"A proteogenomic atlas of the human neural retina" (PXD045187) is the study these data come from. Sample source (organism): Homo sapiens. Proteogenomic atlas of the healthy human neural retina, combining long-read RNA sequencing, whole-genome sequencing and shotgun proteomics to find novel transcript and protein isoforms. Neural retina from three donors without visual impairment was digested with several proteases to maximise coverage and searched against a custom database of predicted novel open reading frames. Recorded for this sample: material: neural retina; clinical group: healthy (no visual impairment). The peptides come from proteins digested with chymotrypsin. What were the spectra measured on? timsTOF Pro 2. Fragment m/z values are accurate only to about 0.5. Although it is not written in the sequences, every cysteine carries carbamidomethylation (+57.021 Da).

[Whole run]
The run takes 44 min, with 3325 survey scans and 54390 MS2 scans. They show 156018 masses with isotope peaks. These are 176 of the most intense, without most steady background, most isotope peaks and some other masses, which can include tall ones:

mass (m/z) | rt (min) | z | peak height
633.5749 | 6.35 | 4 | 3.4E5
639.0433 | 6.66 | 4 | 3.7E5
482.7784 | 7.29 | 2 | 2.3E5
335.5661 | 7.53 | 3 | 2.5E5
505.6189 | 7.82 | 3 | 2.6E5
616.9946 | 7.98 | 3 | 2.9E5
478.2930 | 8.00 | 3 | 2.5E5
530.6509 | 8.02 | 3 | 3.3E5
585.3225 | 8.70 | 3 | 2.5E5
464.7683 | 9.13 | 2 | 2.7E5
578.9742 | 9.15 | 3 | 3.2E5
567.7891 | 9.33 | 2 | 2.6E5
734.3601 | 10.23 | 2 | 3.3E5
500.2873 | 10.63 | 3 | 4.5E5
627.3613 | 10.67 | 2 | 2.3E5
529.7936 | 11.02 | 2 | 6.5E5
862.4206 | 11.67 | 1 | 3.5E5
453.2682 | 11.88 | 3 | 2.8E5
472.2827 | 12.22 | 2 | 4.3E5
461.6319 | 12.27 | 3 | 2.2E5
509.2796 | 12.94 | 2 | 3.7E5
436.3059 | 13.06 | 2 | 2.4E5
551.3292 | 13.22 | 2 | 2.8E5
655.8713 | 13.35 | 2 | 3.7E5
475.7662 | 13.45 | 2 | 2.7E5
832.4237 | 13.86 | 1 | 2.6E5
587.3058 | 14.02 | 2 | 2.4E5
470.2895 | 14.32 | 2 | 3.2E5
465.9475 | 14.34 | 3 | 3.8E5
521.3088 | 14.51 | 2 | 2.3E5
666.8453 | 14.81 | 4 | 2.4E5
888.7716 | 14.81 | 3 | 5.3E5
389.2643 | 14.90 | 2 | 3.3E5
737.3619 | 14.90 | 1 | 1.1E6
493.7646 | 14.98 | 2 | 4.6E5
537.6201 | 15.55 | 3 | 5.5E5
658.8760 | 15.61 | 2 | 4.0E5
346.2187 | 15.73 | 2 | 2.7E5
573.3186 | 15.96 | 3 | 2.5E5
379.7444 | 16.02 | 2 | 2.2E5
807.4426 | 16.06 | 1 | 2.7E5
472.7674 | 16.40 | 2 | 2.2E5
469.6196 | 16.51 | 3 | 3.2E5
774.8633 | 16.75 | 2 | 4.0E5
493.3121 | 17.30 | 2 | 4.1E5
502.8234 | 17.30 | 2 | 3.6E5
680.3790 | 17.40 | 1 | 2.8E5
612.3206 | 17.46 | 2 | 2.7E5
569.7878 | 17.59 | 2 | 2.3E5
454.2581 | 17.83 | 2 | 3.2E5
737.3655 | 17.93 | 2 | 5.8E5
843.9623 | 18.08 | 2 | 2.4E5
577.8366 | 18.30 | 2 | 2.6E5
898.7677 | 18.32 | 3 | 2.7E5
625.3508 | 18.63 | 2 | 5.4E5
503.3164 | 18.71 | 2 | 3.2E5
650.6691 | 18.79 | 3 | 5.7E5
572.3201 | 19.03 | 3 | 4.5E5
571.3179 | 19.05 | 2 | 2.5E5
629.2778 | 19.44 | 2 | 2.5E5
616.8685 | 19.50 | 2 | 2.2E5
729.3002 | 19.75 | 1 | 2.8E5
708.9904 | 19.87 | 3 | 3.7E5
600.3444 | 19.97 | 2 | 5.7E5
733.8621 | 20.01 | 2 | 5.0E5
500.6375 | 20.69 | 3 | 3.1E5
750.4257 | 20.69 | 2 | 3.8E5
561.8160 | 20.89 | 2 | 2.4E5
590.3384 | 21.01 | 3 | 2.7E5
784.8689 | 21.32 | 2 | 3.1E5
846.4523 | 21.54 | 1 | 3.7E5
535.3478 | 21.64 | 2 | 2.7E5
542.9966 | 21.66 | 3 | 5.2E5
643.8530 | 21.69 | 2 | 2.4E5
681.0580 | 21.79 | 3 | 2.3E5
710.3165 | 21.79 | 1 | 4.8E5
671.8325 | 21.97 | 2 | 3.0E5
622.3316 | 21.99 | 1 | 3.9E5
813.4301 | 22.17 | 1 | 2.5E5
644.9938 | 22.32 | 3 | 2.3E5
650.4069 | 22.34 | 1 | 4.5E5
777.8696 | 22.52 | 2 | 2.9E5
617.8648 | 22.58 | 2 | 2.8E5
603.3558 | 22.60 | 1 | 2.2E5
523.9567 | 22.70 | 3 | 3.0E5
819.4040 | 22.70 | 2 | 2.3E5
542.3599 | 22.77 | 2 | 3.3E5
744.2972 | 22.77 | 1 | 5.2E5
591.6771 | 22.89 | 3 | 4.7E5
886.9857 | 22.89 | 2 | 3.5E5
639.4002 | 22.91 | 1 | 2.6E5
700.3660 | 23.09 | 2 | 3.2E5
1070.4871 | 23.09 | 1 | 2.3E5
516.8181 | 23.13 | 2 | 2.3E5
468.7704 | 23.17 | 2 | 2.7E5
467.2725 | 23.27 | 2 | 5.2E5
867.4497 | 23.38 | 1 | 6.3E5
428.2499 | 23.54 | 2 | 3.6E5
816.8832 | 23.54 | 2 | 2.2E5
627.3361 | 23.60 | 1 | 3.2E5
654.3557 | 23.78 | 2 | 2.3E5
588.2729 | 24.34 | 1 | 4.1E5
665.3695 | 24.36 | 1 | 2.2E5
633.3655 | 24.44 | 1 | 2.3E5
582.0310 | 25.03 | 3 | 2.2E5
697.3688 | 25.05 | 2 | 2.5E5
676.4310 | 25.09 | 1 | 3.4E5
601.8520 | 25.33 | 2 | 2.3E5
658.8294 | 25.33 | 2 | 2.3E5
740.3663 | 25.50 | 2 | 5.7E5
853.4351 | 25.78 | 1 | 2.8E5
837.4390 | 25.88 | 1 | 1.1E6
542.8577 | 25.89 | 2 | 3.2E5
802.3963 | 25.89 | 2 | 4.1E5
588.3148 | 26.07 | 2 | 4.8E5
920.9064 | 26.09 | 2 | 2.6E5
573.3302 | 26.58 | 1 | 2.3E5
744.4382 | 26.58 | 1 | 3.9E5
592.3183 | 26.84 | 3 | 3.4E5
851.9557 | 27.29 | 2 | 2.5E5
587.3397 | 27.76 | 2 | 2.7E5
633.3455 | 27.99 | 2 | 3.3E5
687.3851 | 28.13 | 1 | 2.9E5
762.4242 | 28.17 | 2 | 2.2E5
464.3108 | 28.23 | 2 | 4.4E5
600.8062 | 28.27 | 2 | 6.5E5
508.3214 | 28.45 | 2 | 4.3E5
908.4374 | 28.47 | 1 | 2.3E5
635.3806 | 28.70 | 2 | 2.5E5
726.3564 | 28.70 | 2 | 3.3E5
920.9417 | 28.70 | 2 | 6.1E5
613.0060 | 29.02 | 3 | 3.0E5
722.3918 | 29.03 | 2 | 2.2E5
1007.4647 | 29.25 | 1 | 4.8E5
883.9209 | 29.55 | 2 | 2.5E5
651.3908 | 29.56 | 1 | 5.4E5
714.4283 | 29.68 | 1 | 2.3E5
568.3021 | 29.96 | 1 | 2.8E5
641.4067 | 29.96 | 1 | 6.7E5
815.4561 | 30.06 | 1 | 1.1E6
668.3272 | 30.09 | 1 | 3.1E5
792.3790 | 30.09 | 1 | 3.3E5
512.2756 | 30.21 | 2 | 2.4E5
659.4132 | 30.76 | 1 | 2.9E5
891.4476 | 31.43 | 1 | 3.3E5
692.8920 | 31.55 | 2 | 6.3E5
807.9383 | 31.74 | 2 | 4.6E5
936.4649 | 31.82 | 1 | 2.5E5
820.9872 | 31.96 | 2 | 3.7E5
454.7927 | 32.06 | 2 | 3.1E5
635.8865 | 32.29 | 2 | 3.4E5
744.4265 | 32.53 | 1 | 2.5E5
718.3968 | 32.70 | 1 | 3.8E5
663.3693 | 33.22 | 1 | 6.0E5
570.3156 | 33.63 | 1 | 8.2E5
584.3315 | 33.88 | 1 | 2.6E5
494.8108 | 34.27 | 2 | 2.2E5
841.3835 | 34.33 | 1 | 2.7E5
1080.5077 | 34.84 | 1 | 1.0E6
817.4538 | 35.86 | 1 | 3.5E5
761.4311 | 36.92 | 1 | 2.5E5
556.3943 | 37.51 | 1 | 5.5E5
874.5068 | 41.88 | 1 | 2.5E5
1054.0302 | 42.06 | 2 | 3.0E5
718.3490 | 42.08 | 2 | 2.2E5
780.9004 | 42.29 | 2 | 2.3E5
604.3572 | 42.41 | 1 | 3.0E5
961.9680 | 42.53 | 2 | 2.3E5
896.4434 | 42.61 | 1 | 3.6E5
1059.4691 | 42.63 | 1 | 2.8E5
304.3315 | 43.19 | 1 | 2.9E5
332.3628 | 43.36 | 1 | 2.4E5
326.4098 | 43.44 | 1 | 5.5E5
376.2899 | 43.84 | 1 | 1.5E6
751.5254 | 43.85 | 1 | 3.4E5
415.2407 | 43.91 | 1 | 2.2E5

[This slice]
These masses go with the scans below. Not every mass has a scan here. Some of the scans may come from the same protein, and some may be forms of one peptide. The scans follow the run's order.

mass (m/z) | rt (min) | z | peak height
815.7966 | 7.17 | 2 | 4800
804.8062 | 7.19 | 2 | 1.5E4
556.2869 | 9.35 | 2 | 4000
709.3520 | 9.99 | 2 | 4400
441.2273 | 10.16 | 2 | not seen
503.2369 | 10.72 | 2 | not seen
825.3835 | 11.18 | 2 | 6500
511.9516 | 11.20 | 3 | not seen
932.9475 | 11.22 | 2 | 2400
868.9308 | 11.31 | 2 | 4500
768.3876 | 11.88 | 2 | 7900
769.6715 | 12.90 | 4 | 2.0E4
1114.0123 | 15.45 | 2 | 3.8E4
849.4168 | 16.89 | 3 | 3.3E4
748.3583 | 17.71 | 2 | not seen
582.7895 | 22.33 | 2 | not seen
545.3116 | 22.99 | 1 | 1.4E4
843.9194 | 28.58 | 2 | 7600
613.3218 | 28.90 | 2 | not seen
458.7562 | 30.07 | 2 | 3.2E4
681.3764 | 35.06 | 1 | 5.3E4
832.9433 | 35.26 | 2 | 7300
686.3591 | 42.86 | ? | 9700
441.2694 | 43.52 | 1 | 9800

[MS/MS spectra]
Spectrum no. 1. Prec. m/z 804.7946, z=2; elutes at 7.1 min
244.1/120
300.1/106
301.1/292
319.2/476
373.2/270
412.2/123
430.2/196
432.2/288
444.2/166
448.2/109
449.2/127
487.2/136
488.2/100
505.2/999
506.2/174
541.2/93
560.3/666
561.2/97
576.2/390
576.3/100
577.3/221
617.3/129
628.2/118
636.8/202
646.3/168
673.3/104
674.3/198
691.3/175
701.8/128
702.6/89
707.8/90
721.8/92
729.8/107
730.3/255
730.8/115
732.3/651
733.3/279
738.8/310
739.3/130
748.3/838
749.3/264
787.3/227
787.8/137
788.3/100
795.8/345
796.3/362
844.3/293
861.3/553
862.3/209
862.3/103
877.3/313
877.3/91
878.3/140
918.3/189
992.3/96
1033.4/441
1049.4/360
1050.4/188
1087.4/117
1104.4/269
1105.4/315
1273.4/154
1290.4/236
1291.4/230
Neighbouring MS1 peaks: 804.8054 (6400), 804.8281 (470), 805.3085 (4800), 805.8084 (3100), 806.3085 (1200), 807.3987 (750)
Matched peaks: 244.1 y2-18, 300.1 b3-18, 301.1 y3-18 or b3-17, 319.2 y3, 430.2 y4-18, 432.2 b4, 448.2 y4, 487.2 y5-18, 505.2 y5, 506.2 y5+i, 560.3 b5, 561.2 b5+i, 576.2 y6, 617.3 b6, 673.3 y7-18, 674.3 y7-17, 691.3 y7, 730.3 y8-18, 732.3 b7, 733.3 b7+i, 748.3 y8, 749.3 y8+i, 795.8 prec-18^2, 844.3 b8-17, 861.3 b8, 862.3 b8+i, 877.3 y9, 918.3 b9, 992.3 y10, 1033.4 b10, 1049.4 y11, 1050.4 y11+i, 1087.4 b11-17, 1104.4 b11, 1273.4 b13-17 or y13-18, 1290.4 b13, 1291.4 y13
Matches:
1) TSENQGDEGDAGEGEN	confident

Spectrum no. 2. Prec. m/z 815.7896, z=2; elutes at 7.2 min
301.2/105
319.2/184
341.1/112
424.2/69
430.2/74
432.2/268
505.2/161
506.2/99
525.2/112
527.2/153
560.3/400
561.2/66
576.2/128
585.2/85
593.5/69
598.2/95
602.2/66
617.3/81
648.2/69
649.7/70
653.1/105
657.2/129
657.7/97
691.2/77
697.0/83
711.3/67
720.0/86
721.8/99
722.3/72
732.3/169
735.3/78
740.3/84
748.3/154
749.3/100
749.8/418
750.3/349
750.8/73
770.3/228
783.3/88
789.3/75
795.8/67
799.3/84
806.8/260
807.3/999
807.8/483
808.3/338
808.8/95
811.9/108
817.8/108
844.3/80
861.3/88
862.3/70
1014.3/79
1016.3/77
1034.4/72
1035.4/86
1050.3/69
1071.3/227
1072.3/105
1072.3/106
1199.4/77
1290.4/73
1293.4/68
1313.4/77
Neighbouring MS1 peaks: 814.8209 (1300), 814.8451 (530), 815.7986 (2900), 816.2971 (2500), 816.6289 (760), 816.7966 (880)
Compared with scan 1, this peptide measures about 21.99 Da heavier. Shared peaks include that scan's b4, b5, b6, b7, b8 and y3. Moved by the same mass: scan 1's y5 to 527.2, y6 to 598.2, y8 to 770.3, y10 to 1014.3, y11 to 1071.3.
Matched peaks: 301.2 y3-18 or b3-17, 319.2 y3, 432.2 b4, 527.2 y5, 560.3 b5, 561.2 b5+i, 598.2 y6, 617.3 b6, 732.3 b7, 770.3 y8, 806.8 prec-18^2, 844.3 b8-17, 861.3 b8, 1014.3 y10, 1016.3 b10-17, 1071.3 y11, 1072.3 y11+i, 1199.4 y12, 1313.4 y13
Matches:
1) TSENQGDEGDAGEGEN with a sodium ion in place of a proton (+21.982 Da); the site is not settled	fairly confident

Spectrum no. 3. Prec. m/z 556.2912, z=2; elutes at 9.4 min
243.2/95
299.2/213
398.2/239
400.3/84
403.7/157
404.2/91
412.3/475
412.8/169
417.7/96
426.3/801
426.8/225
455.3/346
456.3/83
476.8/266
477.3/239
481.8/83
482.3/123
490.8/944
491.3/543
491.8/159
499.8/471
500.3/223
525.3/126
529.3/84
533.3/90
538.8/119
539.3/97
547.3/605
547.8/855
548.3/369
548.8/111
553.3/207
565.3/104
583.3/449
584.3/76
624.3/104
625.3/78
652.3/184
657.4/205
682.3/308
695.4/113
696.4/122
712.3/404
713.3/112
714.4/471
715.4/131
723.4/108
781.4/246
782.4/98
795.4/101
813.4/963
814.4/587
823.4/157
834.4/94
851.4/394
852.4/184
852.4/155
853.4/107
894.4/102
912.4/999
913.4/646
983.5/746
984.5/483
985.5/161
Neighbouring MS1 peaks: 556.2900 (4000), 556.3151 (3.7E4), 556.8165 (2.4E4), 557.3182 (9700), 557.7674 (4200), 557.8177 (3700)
Matched peaks: 243.2 y2-18, 299.2 b3, 398.2 y3, 400.3 b4, 426.3 b8^2, 455.3 y4, 456.3 y4+i, 490.8 b9^2, 529.3 b5, 547.3 prec-18^2, 565.3 y5-18, 583.3 y5, 584.3 y5+i, 657.4 b6, 696.4 b7-18, 712.3 y6, 713.3 y6+i, 714.4 b7, 715.4 b7+i, 795.4 y7-18, 813.4 y7, 814.4 y7+i, 823.4 a8, 834.4 b8-17, 851.4 b8, 852.4 b8+i, 894.4 y8-18, 912.4 y8, 913.4 y8+i, 983.5 y9, 984.5 y9+i
Matches:
1) KAVTEQGHEL	confident

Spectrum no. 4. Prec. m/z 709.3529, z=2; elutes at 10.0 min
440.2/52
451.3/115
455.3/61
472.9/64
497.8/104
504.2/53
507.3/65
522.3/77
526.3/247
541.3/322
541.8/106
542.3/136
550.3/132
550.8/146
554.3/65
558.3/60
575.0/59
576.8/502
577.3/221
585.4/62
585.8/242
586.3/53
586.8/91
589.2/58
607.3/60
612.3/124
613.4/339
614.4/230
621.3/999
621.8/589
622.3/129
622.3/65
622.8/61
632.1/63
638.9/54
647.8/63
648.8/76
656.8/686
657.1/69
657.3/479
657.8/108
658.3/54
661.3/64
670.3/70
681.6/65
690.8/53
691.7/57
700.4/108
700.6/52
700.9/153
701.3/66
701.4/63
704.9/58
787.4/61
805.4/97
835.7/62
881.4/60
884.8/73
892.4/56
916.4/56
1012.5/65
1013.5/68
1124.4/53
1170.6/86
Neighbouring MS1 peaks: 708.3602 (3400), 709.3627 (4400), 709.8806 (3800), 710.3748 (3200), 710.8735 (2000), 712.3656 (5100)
Matched peaks: 455.3 b4, 526.3 b5, 550.3 b11^2, 585.4 a6, 585.8 b12^2, 613.4 b6, 621.3 y7, 656.8 b14^2, 700.4 prec-18^2, 787.4 y9-18, 805.4 y9, 892.4 y10, 1012.5 b10, 1170.6 b12
Matches:
1) RGQLASPSSQSAAAS	confident

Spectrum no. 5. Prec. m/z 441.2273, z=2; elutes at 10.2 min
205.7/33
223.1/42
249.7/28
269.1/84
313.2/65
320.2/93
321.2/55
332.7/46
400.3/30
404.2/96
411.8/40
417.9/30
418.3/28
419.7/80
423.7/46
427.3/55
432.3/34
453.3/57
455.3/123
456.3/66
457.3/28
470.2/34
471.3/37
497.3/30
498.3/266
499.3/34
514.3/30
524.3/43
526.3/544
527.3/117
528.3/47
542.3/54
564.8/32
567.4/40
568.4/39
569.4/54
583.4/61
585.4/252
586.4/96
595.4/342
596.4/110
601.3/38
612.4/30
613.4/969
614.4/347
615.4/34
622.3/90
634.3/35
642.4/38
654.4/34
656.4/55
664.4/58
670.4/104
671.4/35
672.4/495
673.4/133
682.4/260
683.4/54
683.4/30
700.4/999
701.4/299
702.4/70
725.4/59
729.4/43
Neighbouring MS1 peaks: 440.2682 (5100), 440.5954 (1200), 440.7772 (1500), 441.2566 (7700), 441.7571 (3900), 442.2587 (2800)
Matched peaks: 269.1 y2, 313.2 b3, 455.3 b5, 498.3 y5, 499.3 y5+i, 526.3 b6, 527.3 b6+i, 569.4 y6, 585.4 a7, 595.4 b7-18, 613.4 b7, 614.4 b7+i, 682.4 b8-18, 700.4 b8, 701.4 b8+i, 725.4 y7
Matches:
1) GVRAAASSY	confident

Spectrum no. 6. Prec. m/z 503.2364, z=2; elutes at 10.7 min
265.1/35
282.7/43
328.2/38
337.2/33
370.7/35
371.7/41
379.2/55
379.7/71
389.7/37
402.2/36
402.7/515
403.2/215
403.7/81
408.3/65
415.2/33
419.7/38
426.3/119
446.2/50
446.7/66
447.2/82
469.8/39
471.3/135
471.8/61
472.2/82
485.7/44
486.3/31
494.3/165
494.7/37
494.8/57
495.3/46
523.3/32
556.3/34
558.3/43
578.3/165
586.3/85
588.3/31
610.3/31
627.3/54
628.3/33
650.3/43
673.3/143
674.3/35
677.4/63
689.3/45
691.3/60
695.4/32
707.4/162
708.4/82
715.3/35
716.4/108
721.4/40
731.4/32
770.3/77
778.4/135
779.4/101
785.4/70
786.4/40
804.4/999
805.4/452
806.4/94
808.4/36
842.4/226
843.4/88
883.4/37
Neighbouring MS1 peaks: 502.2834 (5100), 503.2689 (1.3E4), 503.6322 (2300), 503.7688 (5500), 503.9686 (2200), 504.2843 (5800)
Matched peaks: 379.2 y3, 402.7 y7^2, 494.3 prec-18^2, 556.3 b5, 578.3 y5, 610.3 b6-17, 627.3 b6, 689.3 y6-18, 707.4 y6, 708.4 y6+i, 770.3 b7-17, 804.4 y7, 805.4 y7+i
Matches:
1) NSPEKACSL	confident

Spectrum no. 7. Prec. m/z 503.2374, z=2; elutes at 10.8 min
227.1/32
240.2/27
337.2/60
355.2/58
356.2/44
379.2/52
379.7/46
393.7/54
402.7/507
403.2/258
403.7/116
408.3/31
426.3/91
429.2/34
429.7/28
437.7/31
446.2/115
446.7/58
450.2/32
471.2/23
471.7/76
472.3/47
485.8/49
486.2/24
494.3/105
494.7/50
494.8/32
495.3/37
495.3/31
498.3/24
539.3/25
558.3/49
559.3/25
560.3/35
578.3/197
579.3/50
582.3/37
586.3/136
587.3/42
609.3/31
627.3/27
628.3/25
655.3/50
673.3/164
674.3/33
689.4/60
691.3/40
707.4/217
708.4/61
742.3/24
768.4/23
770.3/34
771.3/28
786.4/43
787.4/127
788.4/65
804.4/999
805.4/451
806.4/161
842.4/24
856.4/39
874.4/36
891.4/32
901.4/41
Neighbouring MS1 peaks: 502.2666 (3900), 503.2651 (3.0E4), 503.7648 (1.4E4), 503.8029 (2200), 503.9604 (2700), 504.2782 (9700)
Same precursor as scan 6 and at about the same time. The peaks in common include that scan's b6, y3, y5, y6, y7 and y7^2.
Matched peaks: 379.2 y3, 402.7 y7^2, 446.2 y8^2, 450.2 y4, 494.3 prec-18^2, 539.3 b5-17, 560.3 y5-18, 578.3 y5, 579.3 y5+i, 609.3 b6-18, 627.3 b6, 689.4 y6-18, 707.4 y6, 708.4 y6+i, 770.3 b7-17, 786.4 y7-18, 787.4 b7, 788.4 b7+i, 804.4 y7, 805.4 y7+i, 856.4 b8-18, 891.4 y8
Matches:
1) NSPEKACSL	confident

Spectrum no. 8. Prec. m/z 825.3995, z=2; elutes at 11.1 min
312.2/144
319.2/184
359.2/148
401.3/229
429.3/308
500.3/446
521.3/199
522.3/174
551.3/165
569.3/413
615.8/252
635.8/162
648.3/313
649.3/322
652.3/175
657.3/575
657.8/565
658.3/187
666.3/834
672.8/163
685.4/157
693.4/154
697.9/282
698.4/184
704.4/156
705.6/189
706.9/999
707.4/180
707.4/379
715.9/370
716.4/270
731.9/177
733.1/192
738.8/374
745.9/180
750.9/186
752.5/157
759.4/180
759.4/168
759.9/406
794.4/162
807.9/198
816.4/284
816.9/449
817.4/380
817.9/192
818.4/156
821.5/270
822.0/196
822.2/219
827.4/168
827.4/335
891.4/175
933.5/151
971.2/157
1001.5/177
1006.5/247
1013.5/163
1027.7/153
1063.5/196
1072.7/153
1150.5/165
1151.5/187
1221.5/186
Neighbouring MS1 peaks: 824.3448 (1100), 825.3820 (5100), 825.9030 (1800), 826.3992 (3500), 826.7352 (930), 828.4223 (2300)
Matched peaks: 312.2 b3-18, 319.2 y3, 401.3 a4, 429.3 b4, 500.3 b5, 521.3 y5, 569.3 b6-18, 649.3 y6, 666.3 b13^2, 715.9 b14^2, 759.4 b8, 816.4 prec-18^2, 891.4 y8, 1001.5 b10, 1006.5 y9, 1063.5 y10, 1150.5 y11, 1221.5 y12
Matches:
1) LSEVASGDNKQTTVSN	confident

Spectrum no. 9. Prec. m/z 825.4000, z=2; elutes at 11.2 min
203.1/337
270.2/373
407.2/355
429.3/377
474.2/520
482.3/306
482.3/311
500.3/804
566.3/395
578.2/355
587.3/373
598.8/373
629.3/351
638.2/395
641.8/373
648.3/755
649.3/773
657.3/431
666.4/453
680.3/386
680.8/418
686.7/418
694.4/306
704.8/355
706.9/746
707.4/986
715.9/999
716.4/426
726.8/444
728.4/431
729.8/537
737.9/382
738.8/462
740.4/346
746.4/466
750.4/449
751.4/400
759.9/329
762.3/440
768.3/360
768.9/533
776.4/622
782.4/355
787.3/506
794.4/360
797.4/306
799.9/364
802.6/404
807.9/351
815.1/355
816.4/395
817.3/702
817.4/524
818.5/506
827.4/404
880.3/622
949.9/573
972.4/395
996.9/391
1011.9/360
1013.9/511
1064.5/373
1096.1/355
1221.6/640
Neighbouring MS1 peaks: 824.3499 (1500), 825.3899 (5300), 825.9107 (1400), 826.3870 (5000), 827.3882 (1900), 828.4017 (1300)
The same precursor as scan 8 and at about the same time. Recurring here: that scan's b4, b5, y6 and y12.
Matched peaks: 429.3 b4, 482.3 b5-18, 500.3 b5, 587.3 b6, 649.3 y6, 768.9 y15^2, 816.4 prec-18^2, 1221.6 y12
Matches:
1) LSEVASGDNKQTTVSN	leaning

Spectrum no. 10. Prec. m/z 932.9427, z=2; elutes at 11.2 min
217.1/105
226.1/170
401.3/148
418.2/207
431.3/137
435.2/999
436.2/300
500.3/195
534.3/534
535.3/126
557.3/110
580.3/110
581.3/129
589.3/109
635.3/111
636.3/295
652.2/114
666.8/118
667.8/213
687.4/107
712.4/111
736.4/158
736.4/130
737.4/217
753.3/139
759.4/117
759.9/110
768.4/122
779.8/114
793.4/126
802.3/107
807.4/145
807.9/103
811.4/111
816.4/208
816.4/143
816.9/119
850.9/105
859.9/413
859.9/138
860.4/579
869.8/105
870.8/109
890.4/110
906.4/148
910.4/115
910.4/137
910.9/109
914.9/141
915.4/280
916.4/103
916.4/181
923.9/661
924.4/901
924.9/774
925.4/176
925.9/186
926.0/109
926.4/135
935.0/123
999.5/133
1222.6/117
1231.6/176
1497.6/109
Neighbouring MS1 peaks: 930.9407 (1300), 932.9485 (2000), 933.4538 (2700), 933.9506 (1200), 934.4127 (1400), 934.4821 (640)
Compared with scan 8, this peptide measures about 215.09 Da heavier. The peaks in common include that scan's b5 and b8. Moved by the same mass: that scan's y3 to 534.3 (y5 here), y5 to 736.4 (y7 here).
Matched peaks: 217.1 y2-17, 401.3 a4, 418.2 y4-17, 435.2 y4, 436.2 y4+i, 500.3 b5, 534.3 y5, 535.3 y5+i, 635.3 y6, 736.4 y7, 759.4 b8, 768.4 y15^2, 859.9 b17^2, 924.4 prec-18^2
Matches:
1) LSEVASGDNKQTTVSNSQ	confident

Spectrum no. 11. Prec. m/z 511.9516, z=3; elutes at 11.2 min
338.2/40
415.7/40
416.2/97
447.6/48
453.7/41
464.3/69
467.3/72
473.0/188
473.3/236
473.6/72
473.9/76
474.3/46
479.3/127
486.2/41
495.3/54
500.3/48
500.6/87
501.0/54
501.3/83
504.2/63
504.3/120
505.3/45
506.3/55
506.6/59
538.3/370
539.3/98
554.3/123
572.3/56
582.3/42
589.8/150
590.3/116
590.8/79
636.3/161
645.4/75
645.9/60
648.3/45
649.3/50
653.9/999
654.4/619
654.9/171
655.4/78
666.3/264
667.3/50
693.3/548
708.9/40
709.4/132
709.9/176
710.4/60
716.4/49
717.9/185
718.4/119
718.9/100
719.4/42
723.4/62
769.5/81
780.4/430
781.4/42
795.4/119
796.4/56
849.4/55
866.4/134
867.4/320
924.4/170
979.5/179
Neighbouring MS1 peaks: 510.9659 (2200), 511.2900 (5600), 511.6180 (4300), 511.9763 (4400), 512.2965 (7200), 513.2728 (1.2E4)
Matched peaks: 467.3 y3, 538.3 y4, 539.3 y4+i, 554.3 y9^2, 589.8 y10^2 or b11-18^2, 648.3 y5-18, 649.3 y5-17, 653.9 y11^2, 666.3 y5, 667.3 y5+i, 717.9 y12^2, 795.4 y6, 796.4 y6+i, 849.4 y7-17, 866.4 y7, 979.5 y8
Matches:
1) VQKAKLAEQAERY	confident

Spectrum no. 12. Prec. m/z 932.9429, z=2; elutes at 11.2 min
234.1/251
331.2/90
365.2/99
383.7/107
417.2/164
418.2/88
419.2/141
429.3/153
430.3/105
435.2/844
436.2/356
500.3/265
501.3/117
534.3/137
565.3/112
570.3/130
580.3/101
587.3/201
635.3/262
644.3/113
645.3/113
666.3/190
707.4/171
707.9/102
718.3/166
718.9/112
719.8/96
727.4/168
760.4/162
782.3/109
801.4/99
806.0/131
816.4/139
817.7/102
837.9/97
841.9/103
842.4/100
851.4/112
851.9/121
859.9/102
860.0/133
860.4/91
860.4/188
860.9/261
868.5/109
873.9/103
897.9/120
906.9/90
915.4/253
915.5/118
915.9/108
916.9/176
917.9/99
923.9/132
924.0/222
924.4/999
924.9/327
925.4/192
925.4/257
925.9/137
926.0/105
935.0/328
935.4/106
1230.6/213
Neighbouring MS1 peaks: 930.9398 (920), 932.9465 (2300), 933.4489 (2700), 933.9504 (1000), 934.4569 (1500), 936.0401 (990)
Same precursor as scan 10 and at about the same time. Recurring here: scan 10's b5, y4, y5 and y6.
Matched peaks: 234.1 y2, 331.2 y3-17, 417.2 y4-18, 429.3 b4, 435.2 y4, 500.3 b5, 501.3 b5+i, 534.3 y5, 587.3 b6, 635.3 y6, 644.3 b7, 718.3 y7-18, 718.9 y14^2, 924.4 prec-18^2, 1230.6 b12
Matches:
1) LSEVASGDNKQTTVSNSQ	confident

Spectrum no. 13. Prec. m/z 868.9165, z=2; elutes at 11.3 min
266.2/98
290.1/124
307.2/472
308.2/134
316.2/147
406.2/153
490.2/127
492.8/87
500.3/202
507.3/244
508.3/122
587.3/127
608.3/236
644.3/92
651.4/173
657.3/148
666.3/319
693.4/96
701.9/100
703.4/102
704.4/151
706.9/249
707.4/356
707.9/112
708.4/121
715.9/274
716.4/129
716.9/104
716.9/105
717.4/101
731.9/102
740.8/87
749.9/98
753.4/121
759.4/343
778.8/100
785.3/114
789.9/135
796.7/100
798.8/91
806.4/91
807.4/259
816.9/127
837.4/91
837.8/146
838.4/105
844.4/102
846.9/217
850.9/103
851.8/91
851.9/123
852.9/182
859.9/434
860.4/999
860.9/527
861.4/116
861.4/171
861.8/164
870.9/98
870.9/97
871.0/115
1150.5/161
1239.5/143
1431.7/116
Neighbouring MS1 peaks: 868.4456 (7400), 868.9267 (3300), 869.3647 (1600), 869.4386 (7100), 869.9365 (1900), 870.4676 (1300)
Relative to scan 8, this peptide measures about 87.03 Da heavier. Recurring here: that scan's b5, b8 and b13^2. Shifted by that mass: scan 8's y3 to 406.2 (y4 here), y5 to 608.3 (y6 here), y10 to 1150.5 (y11 here).
Matched peaks: 290.1 y3-17, 307.2 y3, 406.2 y4, 490.2 y5-17 or y9^2, 500.3 b5, 507.3 y5, 587.3 b6, 608.3 y6, 644.3 b7, 666.3 b13^2, 704.4 y14^2, 759.4 b8, 860.4 prec-18^2, 1150.5 y11
Matches:
1) LSEVASGDNKQTTVSNS	confident

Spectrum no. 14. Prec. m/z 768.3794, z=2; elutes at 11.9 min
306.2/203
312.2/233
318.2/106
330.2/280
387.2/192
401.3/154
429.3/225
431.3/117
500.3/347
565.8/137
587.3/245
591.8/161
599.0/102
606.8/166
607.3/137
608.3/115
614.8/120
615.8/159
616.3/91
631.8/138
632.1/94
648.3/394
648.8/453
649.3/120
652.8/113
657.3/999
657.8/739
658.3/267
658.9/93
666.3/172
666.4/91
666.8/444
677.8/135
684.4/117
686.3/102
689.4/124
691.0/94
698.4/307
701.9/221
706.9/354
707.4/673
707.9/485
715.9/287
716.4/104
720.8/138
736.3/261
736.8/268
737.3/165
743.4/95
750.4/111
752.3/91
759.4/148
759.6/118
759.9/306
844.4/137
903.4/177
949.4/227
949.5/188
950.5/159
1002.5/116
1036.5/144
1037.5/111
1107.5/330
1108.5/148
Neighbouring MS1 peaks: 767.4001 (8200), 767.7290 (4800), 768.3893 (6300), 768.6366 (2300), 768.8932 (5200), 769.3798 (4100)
Compared with scan 8, the neutral mass is about 114.04 Da lighter. Recurring here: scan 8's b4 and b5. Moved by the same mass: that scan's y10 to 949.4 (y9 here), y11 to 1036.5 (y10 here), y12 to 1107.5 (y11 here).
Matched peaks: 306.2 y3, 312.2 b3-18, 330.2 b3, 401.3 a4, 429.3 b4, 500.3 b5, 587.3 b6, 759.6 prec-18^2, 949.4 y9, 1036.5 y10, 1037.5 y10+i, 1107.5 y11, 1108.5 y11+i
Matches:
1) LSEVASGDNKQTTVS	confident

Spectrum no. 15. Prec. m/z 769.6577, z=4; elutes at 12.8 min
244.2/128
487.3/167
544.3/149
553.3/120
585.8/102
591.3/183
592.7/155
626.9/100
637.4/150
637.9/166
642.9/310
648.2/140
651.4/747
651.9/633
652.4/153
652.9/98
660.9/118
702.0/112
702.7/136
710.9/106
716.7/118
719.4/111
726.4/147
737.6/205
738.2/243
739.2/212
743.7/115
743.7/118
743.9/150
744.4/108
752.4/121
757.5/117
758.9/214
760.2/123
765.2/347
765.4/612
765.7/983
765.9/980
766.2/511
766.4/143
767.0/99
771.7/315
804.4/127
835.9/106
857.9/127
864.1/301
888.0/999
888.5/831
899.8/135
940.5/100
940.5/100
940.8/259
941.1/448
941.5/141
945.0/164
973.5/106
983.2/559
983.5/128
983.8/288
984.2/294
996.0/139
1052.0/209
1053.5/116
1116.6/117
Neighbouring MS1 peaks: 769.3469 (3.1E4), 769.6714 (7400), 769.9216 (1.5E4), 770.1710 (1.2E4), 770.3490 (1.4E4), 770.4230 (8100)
Matched peaks: 244.2 b4^2, 487.3 b4, 553.3 y9^2, 591.3 y5, 651.4 b11^2, 719.4 y6, 765.4 prec-18^4, 864.1 y22^3, 888.0 y15^2, 940.8 y24^3, 973.5 b8, 983.2 y25^3, 1052.0 y18^2, 1116.6 y19^2
Matches:
1) KKTETQEKNTLPTKETIEQEKRSEIS	confident

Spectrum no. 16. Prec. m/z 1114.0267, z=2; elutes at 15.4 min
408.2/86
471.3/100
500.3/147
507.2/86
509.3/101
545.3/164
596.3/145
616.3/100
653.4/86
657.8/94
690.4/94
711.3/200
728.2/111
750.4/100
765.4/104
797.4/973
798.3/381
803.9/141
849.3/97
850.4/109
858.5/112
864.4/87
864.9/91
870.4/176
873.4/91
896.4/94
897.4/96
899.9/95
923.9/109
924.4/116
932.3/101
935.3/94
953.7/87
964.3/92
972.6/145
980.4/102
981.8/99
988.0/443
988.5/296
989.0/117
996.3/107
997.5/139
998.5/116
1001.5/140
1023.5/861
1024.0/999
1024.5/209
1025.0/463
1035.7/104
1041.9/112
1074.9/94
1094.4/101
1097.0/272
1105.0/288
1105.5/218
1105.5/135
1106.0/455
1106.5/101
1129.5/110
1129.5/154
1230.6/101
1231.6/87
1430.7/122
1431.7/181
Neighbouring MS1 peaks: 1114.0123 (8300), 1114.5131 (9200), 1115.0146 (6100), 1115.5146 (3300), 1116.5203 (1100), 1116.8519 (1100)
Relative to scan 12, the neutral mass is about 362.17 Da heavier. Shared peaks include scan 12's b5 and b12. Shifted by that mass, divided by the ion's charge: scan 12's y2 to 596.3 (y5 here), y4 to 797.4 (y7 here), y5 to 896.4 (y8 here), y6 to 997.5 (y9 here), y14^2 to 899.9 (y17^2 here).
Matched peaks: 500.3 b5, 509.3 y4, 596.3 y5, 616.3 a7, 797.4 y7, 798.3 y7+i, 864.4 y16^2, 873.4 b9, 896.4 y8, 899.9 y17^2, 980.4 y9-17, 988.0 b19^2, 997.5 y9, 1001.5 b10, 1024.0 b20^2, 1105.0 prec-18^2, 1106.0 prec-17^2, 1129.5 b11, 1230.6 b12, 1231.6 b12+i, 1430.7 b14
Matches:
1) LSEVASGDNKQTTVSNSQQAY	confident

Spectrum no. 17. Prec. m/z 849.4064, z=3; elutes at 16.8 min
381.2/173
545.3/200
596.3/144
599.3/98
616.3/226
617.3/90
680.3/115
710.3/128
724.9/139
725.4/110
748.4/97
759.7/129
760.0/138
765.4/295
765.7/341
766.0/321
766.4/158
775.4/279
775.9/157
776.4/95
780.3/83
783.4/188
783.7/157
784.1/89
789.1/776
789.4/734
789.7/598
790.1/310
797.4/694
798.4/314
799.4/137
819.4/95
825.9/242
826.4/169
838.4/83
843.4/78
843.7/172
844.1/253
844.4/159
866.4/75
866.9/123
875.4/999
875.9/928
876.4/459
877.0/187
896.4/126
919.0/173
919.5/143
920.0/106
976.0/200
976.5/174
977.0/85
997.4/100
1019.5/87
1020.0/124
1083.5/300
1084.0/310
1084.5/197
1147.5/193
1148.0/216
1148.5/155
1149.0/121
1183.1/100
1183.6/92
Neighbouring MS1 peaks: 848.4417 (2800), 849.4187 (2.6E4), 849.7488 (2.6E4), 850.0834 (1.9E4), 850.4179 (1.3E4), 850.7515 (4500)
Against scan 16, the neutral mass is about 319.16 Da heavier. The peaks in common include that scan's y5, y7, y8 and y9. Moved by the same mass, divided by the ion's charge: that scan's b5 to 819.4 (b7 here), b19^2 to 1147.5 (b21^2 here).
Matched peaks: 381.2 y3, 596.3 y5, 710.3 y6, 724.9 b13^2, 748.4 b6, 765.7 b21^3, 775.4 b14^2, 780.3 y7-17, 789.1 b22^3, 797.4 y7, 798.4 y7+i, 819.4 b7, 825.9 b15^2, 843.7 prec-18^3, 866.4 b16-18^2, 875.4 b16^2, 896.4 y8, 919.0 b17^2, 976.0 b18^2, 997.4 y9, 1019.5 b19^2, 1084.0 b20^2, 1147.5 b21^2, 1183.1 b22^2
Matches:
1) RYLSEVASGDNKQTTVSNSQQAY	confident

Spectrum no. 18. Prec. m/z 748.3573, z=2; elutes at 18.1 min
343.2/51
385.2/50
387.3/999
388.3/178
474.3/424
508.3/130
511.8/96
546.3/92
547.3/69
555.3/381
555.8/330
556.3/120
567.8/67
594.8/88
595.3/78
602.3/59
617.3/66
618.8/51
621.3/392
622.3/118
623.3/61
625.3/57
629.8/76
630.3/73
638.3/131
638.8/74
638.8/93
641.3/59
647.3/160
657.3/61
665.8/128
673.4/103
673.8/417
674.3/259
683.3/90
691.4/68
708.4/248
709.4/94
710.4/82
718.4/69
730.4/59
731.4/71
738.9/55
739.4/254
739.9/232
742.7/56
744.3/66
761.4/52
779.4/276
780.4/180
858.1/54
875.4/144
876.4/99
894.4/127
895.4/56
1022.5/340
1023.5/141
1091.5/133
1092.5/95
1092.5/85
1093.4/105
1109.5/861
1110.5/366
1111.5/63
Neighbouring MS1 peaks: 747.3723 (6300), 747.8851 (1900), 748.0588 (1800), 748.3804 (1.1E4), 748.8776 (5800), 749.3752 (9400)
Matched peaks: 387.3 y4, 388.3 y4+i, 474.3 y5, 508.3 b5, 511.8 b10^2, 555.3 b11^2, 602.3 y6, 621.3 b6, 622.3 b6+i, 647.3 b13^2, 691.4 b7-17, 708.4 b7, 709.4 b7+i, 739.4 prec-18^2, 761.4 b8-18, 779.4 b8, 780.4 b8+i, 875.4 y9, 894.4 b9, 895.4 b9+i, 1022.5 b10, 1023.5 b10+i, 1091.5 b11-18, 1109.5 b11, 1110.5 b11+i
Matches:
1) HANANLSADQSPSAL	confident

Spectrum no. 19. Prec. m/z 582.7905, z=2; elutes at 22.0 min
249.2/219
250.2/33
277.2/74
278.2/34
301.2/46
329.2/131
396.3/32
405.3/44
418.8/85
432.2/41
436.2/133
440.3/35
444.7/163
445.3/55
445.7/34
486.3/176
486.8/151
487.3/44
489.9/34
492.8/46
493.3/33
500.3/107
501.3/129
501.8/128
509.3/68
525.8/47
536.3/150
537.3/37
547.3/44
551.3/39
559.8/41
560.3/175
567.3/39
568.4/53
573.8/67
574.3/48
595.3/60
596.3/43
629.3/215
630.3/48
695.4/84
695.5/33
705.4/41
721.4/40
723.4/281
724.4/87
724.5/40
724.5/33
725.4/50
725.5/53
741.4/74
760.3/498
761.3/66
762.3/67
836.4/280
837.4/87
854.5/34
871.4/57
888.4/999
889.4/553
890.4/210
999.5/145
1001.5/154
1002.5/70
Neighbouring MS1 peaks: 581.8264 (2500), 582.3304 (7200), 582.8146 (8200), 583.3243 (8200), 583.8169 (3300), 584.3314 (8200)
Matched peaks: 249.2 a2, 277.2 b2, 329.2 y2, 405.3 b3, 418.8 b7^2, 444.7 y7^2, 500.3 b8^2, 501.3 y4 or y8^2, 536.3 b4, 537.3 b4+i, 573.8 prec-18^2, 629.3 y5, 630.3 y5+i, 721.4 b6, 760.3 y6, 761.3 y6+i, 836.4 b7, 837.4 b7+i, 871.4 y7-17, 888.4 y7, 889.4 y7+i, 999.5 b8, 1001.5 y8, 1002.5 y8+i
Matches:
1) YLKMKGDYF	confident

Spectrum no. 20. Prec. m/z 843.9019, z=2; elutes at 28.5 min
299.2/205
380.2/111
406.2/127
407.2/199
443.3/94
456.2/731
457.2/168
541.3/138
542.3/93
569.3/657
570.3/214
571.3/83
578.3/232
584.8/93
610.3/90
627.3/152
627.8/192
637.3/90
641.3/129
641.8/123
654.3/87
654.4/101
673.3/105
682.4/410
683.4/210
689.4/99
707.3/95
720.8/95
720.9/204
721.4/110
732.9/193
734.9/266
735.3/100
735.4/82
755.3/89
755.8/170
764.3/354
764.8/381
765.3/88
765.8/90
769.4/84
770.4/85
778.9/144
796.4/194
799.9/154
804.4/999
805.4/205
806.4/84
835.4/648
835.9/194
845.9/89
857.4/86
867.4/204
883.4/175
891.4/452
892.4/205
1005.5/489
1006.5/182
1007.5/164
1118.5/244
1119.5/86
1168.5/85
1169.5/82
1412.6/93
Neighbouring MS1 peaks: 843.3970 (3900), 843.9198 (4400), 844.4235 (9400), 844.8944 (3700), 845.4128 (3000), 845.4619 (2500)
Against scan 7, this peptide measures about 681.33 Da heavier. Recurring here: scan 7's y5, y6, y7 and y8.
Matched peaks: 299.2 a2, 456.2 b3, 457.2 b3+i, 541.3 a4, 569.3 b4, 570.3 b4+i, 578.3 y5, 654.4 a5, 682.4 b5, 683.4 b5+i, 689.4 y6-18, 707.3 y6, 796.4 b6, 804.4 y7, 805.4 y7+i, 883.4 b7, 891.4 y8, 892.4 y8+i, 1005.5 y9, 1006.5 y9+i, 1118.5 y10, 1119.5 y10+i
Matches:
1) YYEILNSPEKACSL	confident

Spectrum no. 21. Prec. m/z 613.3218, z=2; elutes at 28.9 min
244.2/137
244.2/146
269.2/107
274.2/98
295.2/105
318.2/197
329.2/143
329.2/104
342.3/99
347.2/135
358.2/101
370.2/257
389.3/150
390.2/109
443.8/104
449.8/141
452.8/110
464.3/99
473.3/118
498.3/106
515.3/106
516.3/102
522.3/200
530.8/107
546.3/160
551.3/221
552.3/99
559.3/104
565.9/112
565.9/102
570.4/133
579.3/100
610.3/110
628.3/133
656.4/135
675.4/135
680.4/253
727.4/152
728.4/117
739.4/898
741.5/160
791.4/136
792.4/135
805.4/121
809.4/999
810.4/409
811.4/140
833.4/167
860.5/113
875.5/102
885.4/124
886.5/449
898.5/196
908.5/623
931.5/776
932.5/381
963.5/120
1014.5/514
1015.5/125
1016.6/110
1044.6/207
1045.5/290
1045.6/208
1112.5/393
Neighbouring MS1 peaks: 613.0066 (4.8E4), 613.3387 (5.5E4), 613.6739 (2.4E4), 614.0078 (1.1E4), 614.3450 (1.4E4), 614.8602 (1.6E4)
Matched peaks: 295.2 y2, 318.2 b3, 389.3 a4, 546.3 b5, 551.3 y5, 552.3 y5+i, 675.4 b6, 680.4 y6, 791.4 y7-18, 809.4 y7, 810.4 y7+i, 860.5 b8, 908.5 y8, 931.5 b9, 932.5 b9+i, 1044.6 b10, 1112.5 y10
Matches:
1) IGFVEEKGALY	fairly confident

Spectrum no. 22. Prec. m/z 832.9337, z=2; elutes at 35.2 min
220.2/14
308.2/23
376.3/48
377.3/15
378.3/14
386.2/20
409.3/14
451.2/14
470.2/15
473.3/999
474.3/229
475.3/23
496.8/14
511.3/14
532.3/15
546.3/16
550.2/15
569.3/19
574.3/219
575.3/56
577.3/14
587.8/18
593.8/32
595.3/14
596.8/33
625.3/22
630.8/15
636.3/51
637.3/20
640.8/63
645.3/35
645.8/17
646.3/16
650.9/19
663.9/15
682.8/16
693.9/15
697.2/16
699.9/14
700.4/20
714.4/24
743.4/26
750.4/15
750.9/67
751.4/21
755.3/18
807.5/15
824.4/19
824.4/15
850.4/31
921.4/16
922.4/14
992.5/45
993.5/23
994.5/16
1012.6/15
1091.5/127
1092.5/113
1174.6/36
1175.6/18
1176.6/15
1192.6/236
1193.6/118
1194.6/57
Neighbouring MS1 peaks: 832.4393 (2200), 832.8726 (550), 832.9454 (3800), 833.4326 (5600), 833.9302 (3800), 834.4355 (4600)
Matched peaks: 376.3 y3, 377.3 y3+i, 473.3 y4, 474.3 y4+i, 574.3 y5, 575.3 y5+i, 596.8 b13^2, 636.3 b7-18, 637.3 b7-18+i, 645.3 b14^2, 751.4 b8, 850.4 b9, 992.5 b11, 1091.5 b12, 1174.6 b13-18, 1175.6 b13-18+i, 1192.6 b13, 1193.6 b13+i
Matches:
1) SSHASPSPVAAVTPPLF	confident

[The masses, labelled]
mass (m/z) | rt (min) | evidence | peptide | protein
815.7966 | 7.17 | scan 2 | TSENQGDEGDAGEGEN, carrying a sodium ion in place of a proton (+21.982 Da) at an undetermined site | YWHAB
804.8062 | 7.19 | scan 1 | TSENQGDEGDAGEGEN | YWHAB
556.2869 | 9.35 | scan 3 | KAVTEQGHEL | YWHAB
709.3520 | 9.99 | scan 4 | RGQLASPSSQSAAAS | RBM14
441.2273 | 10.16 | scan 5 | GVRAAASSY | RBM14
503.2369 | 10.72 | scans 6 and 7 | NSPEKACSL | YWHAB (or a close relative)
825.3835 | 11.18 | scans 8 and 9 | LSEVASGDNKQTTVSN | YWHAB
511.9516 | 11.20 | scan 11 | VQKAKLAEQAERY | YWHAB (or a close relative)
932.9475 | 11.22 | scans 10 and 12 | LSEVASGDNKQTTVSNSQ | YWHAB
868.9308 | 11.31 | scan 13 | LSEVASGDNKQTTVSNS | YWHAB
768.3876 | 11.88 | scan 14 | LSEVASGDNKQTTVS | YWHAB
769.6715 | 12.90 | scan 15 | KKTETQEKNTLPTKETIEQEKRSEIS | TMSB10
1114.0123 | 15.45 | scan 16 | LSEVASGDNKQTTVSNSQQAY | YWHAB
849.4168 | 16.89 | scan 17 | RYLSEVASGDNKQTTVSNSQQAY | YWHAB
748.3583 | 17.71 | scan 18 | HANANLSADQSPSAL | PDLIM5
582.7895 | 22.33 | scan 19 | YLKMKGDYF | YWHAB (or a close relative)
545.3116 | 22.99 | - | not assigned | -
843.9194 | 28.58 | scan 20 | YYEILNSPEKACSL | YWHAB (or a close relative)
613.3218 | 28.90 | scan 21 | IGFVEEKGALY | PDLIM5
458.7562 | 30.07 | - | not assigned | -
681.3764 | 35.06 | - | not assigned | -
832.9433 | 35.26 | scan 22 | SSHASPSPVAAVTPPLF | PDLIM5
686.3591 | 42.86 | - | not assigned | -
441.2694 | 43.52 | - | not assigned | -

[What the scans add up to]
- Scans 1, 2, 3, 6, 7, 8, 10, 11, 12, 13, 14, 16, 17, 19 and 20: 12 peptides of 14-3-3 protein beta/alpha (YWHAB, P31946). These scans cover residues 9-21, 29-38, 120-151, 180-193 and 231-246 of its 246 residues. 4 of the peptides could also come from a close relative. Scan 9 may belong here too.
- Scans 4 and 5: 2 peptides of RNA-binding protein 14 (RBM14, Q96PK6). These scans cover residues 286-300 and 357-365 of its 669 residues.
- Scans 18, 21 and 22: 3 peptides of PDZ and LIM domain protein 5 (PDLIM5, Q96HC4). These scans cover residues 158-174, 180-194 and 456-466 of its 596 residues.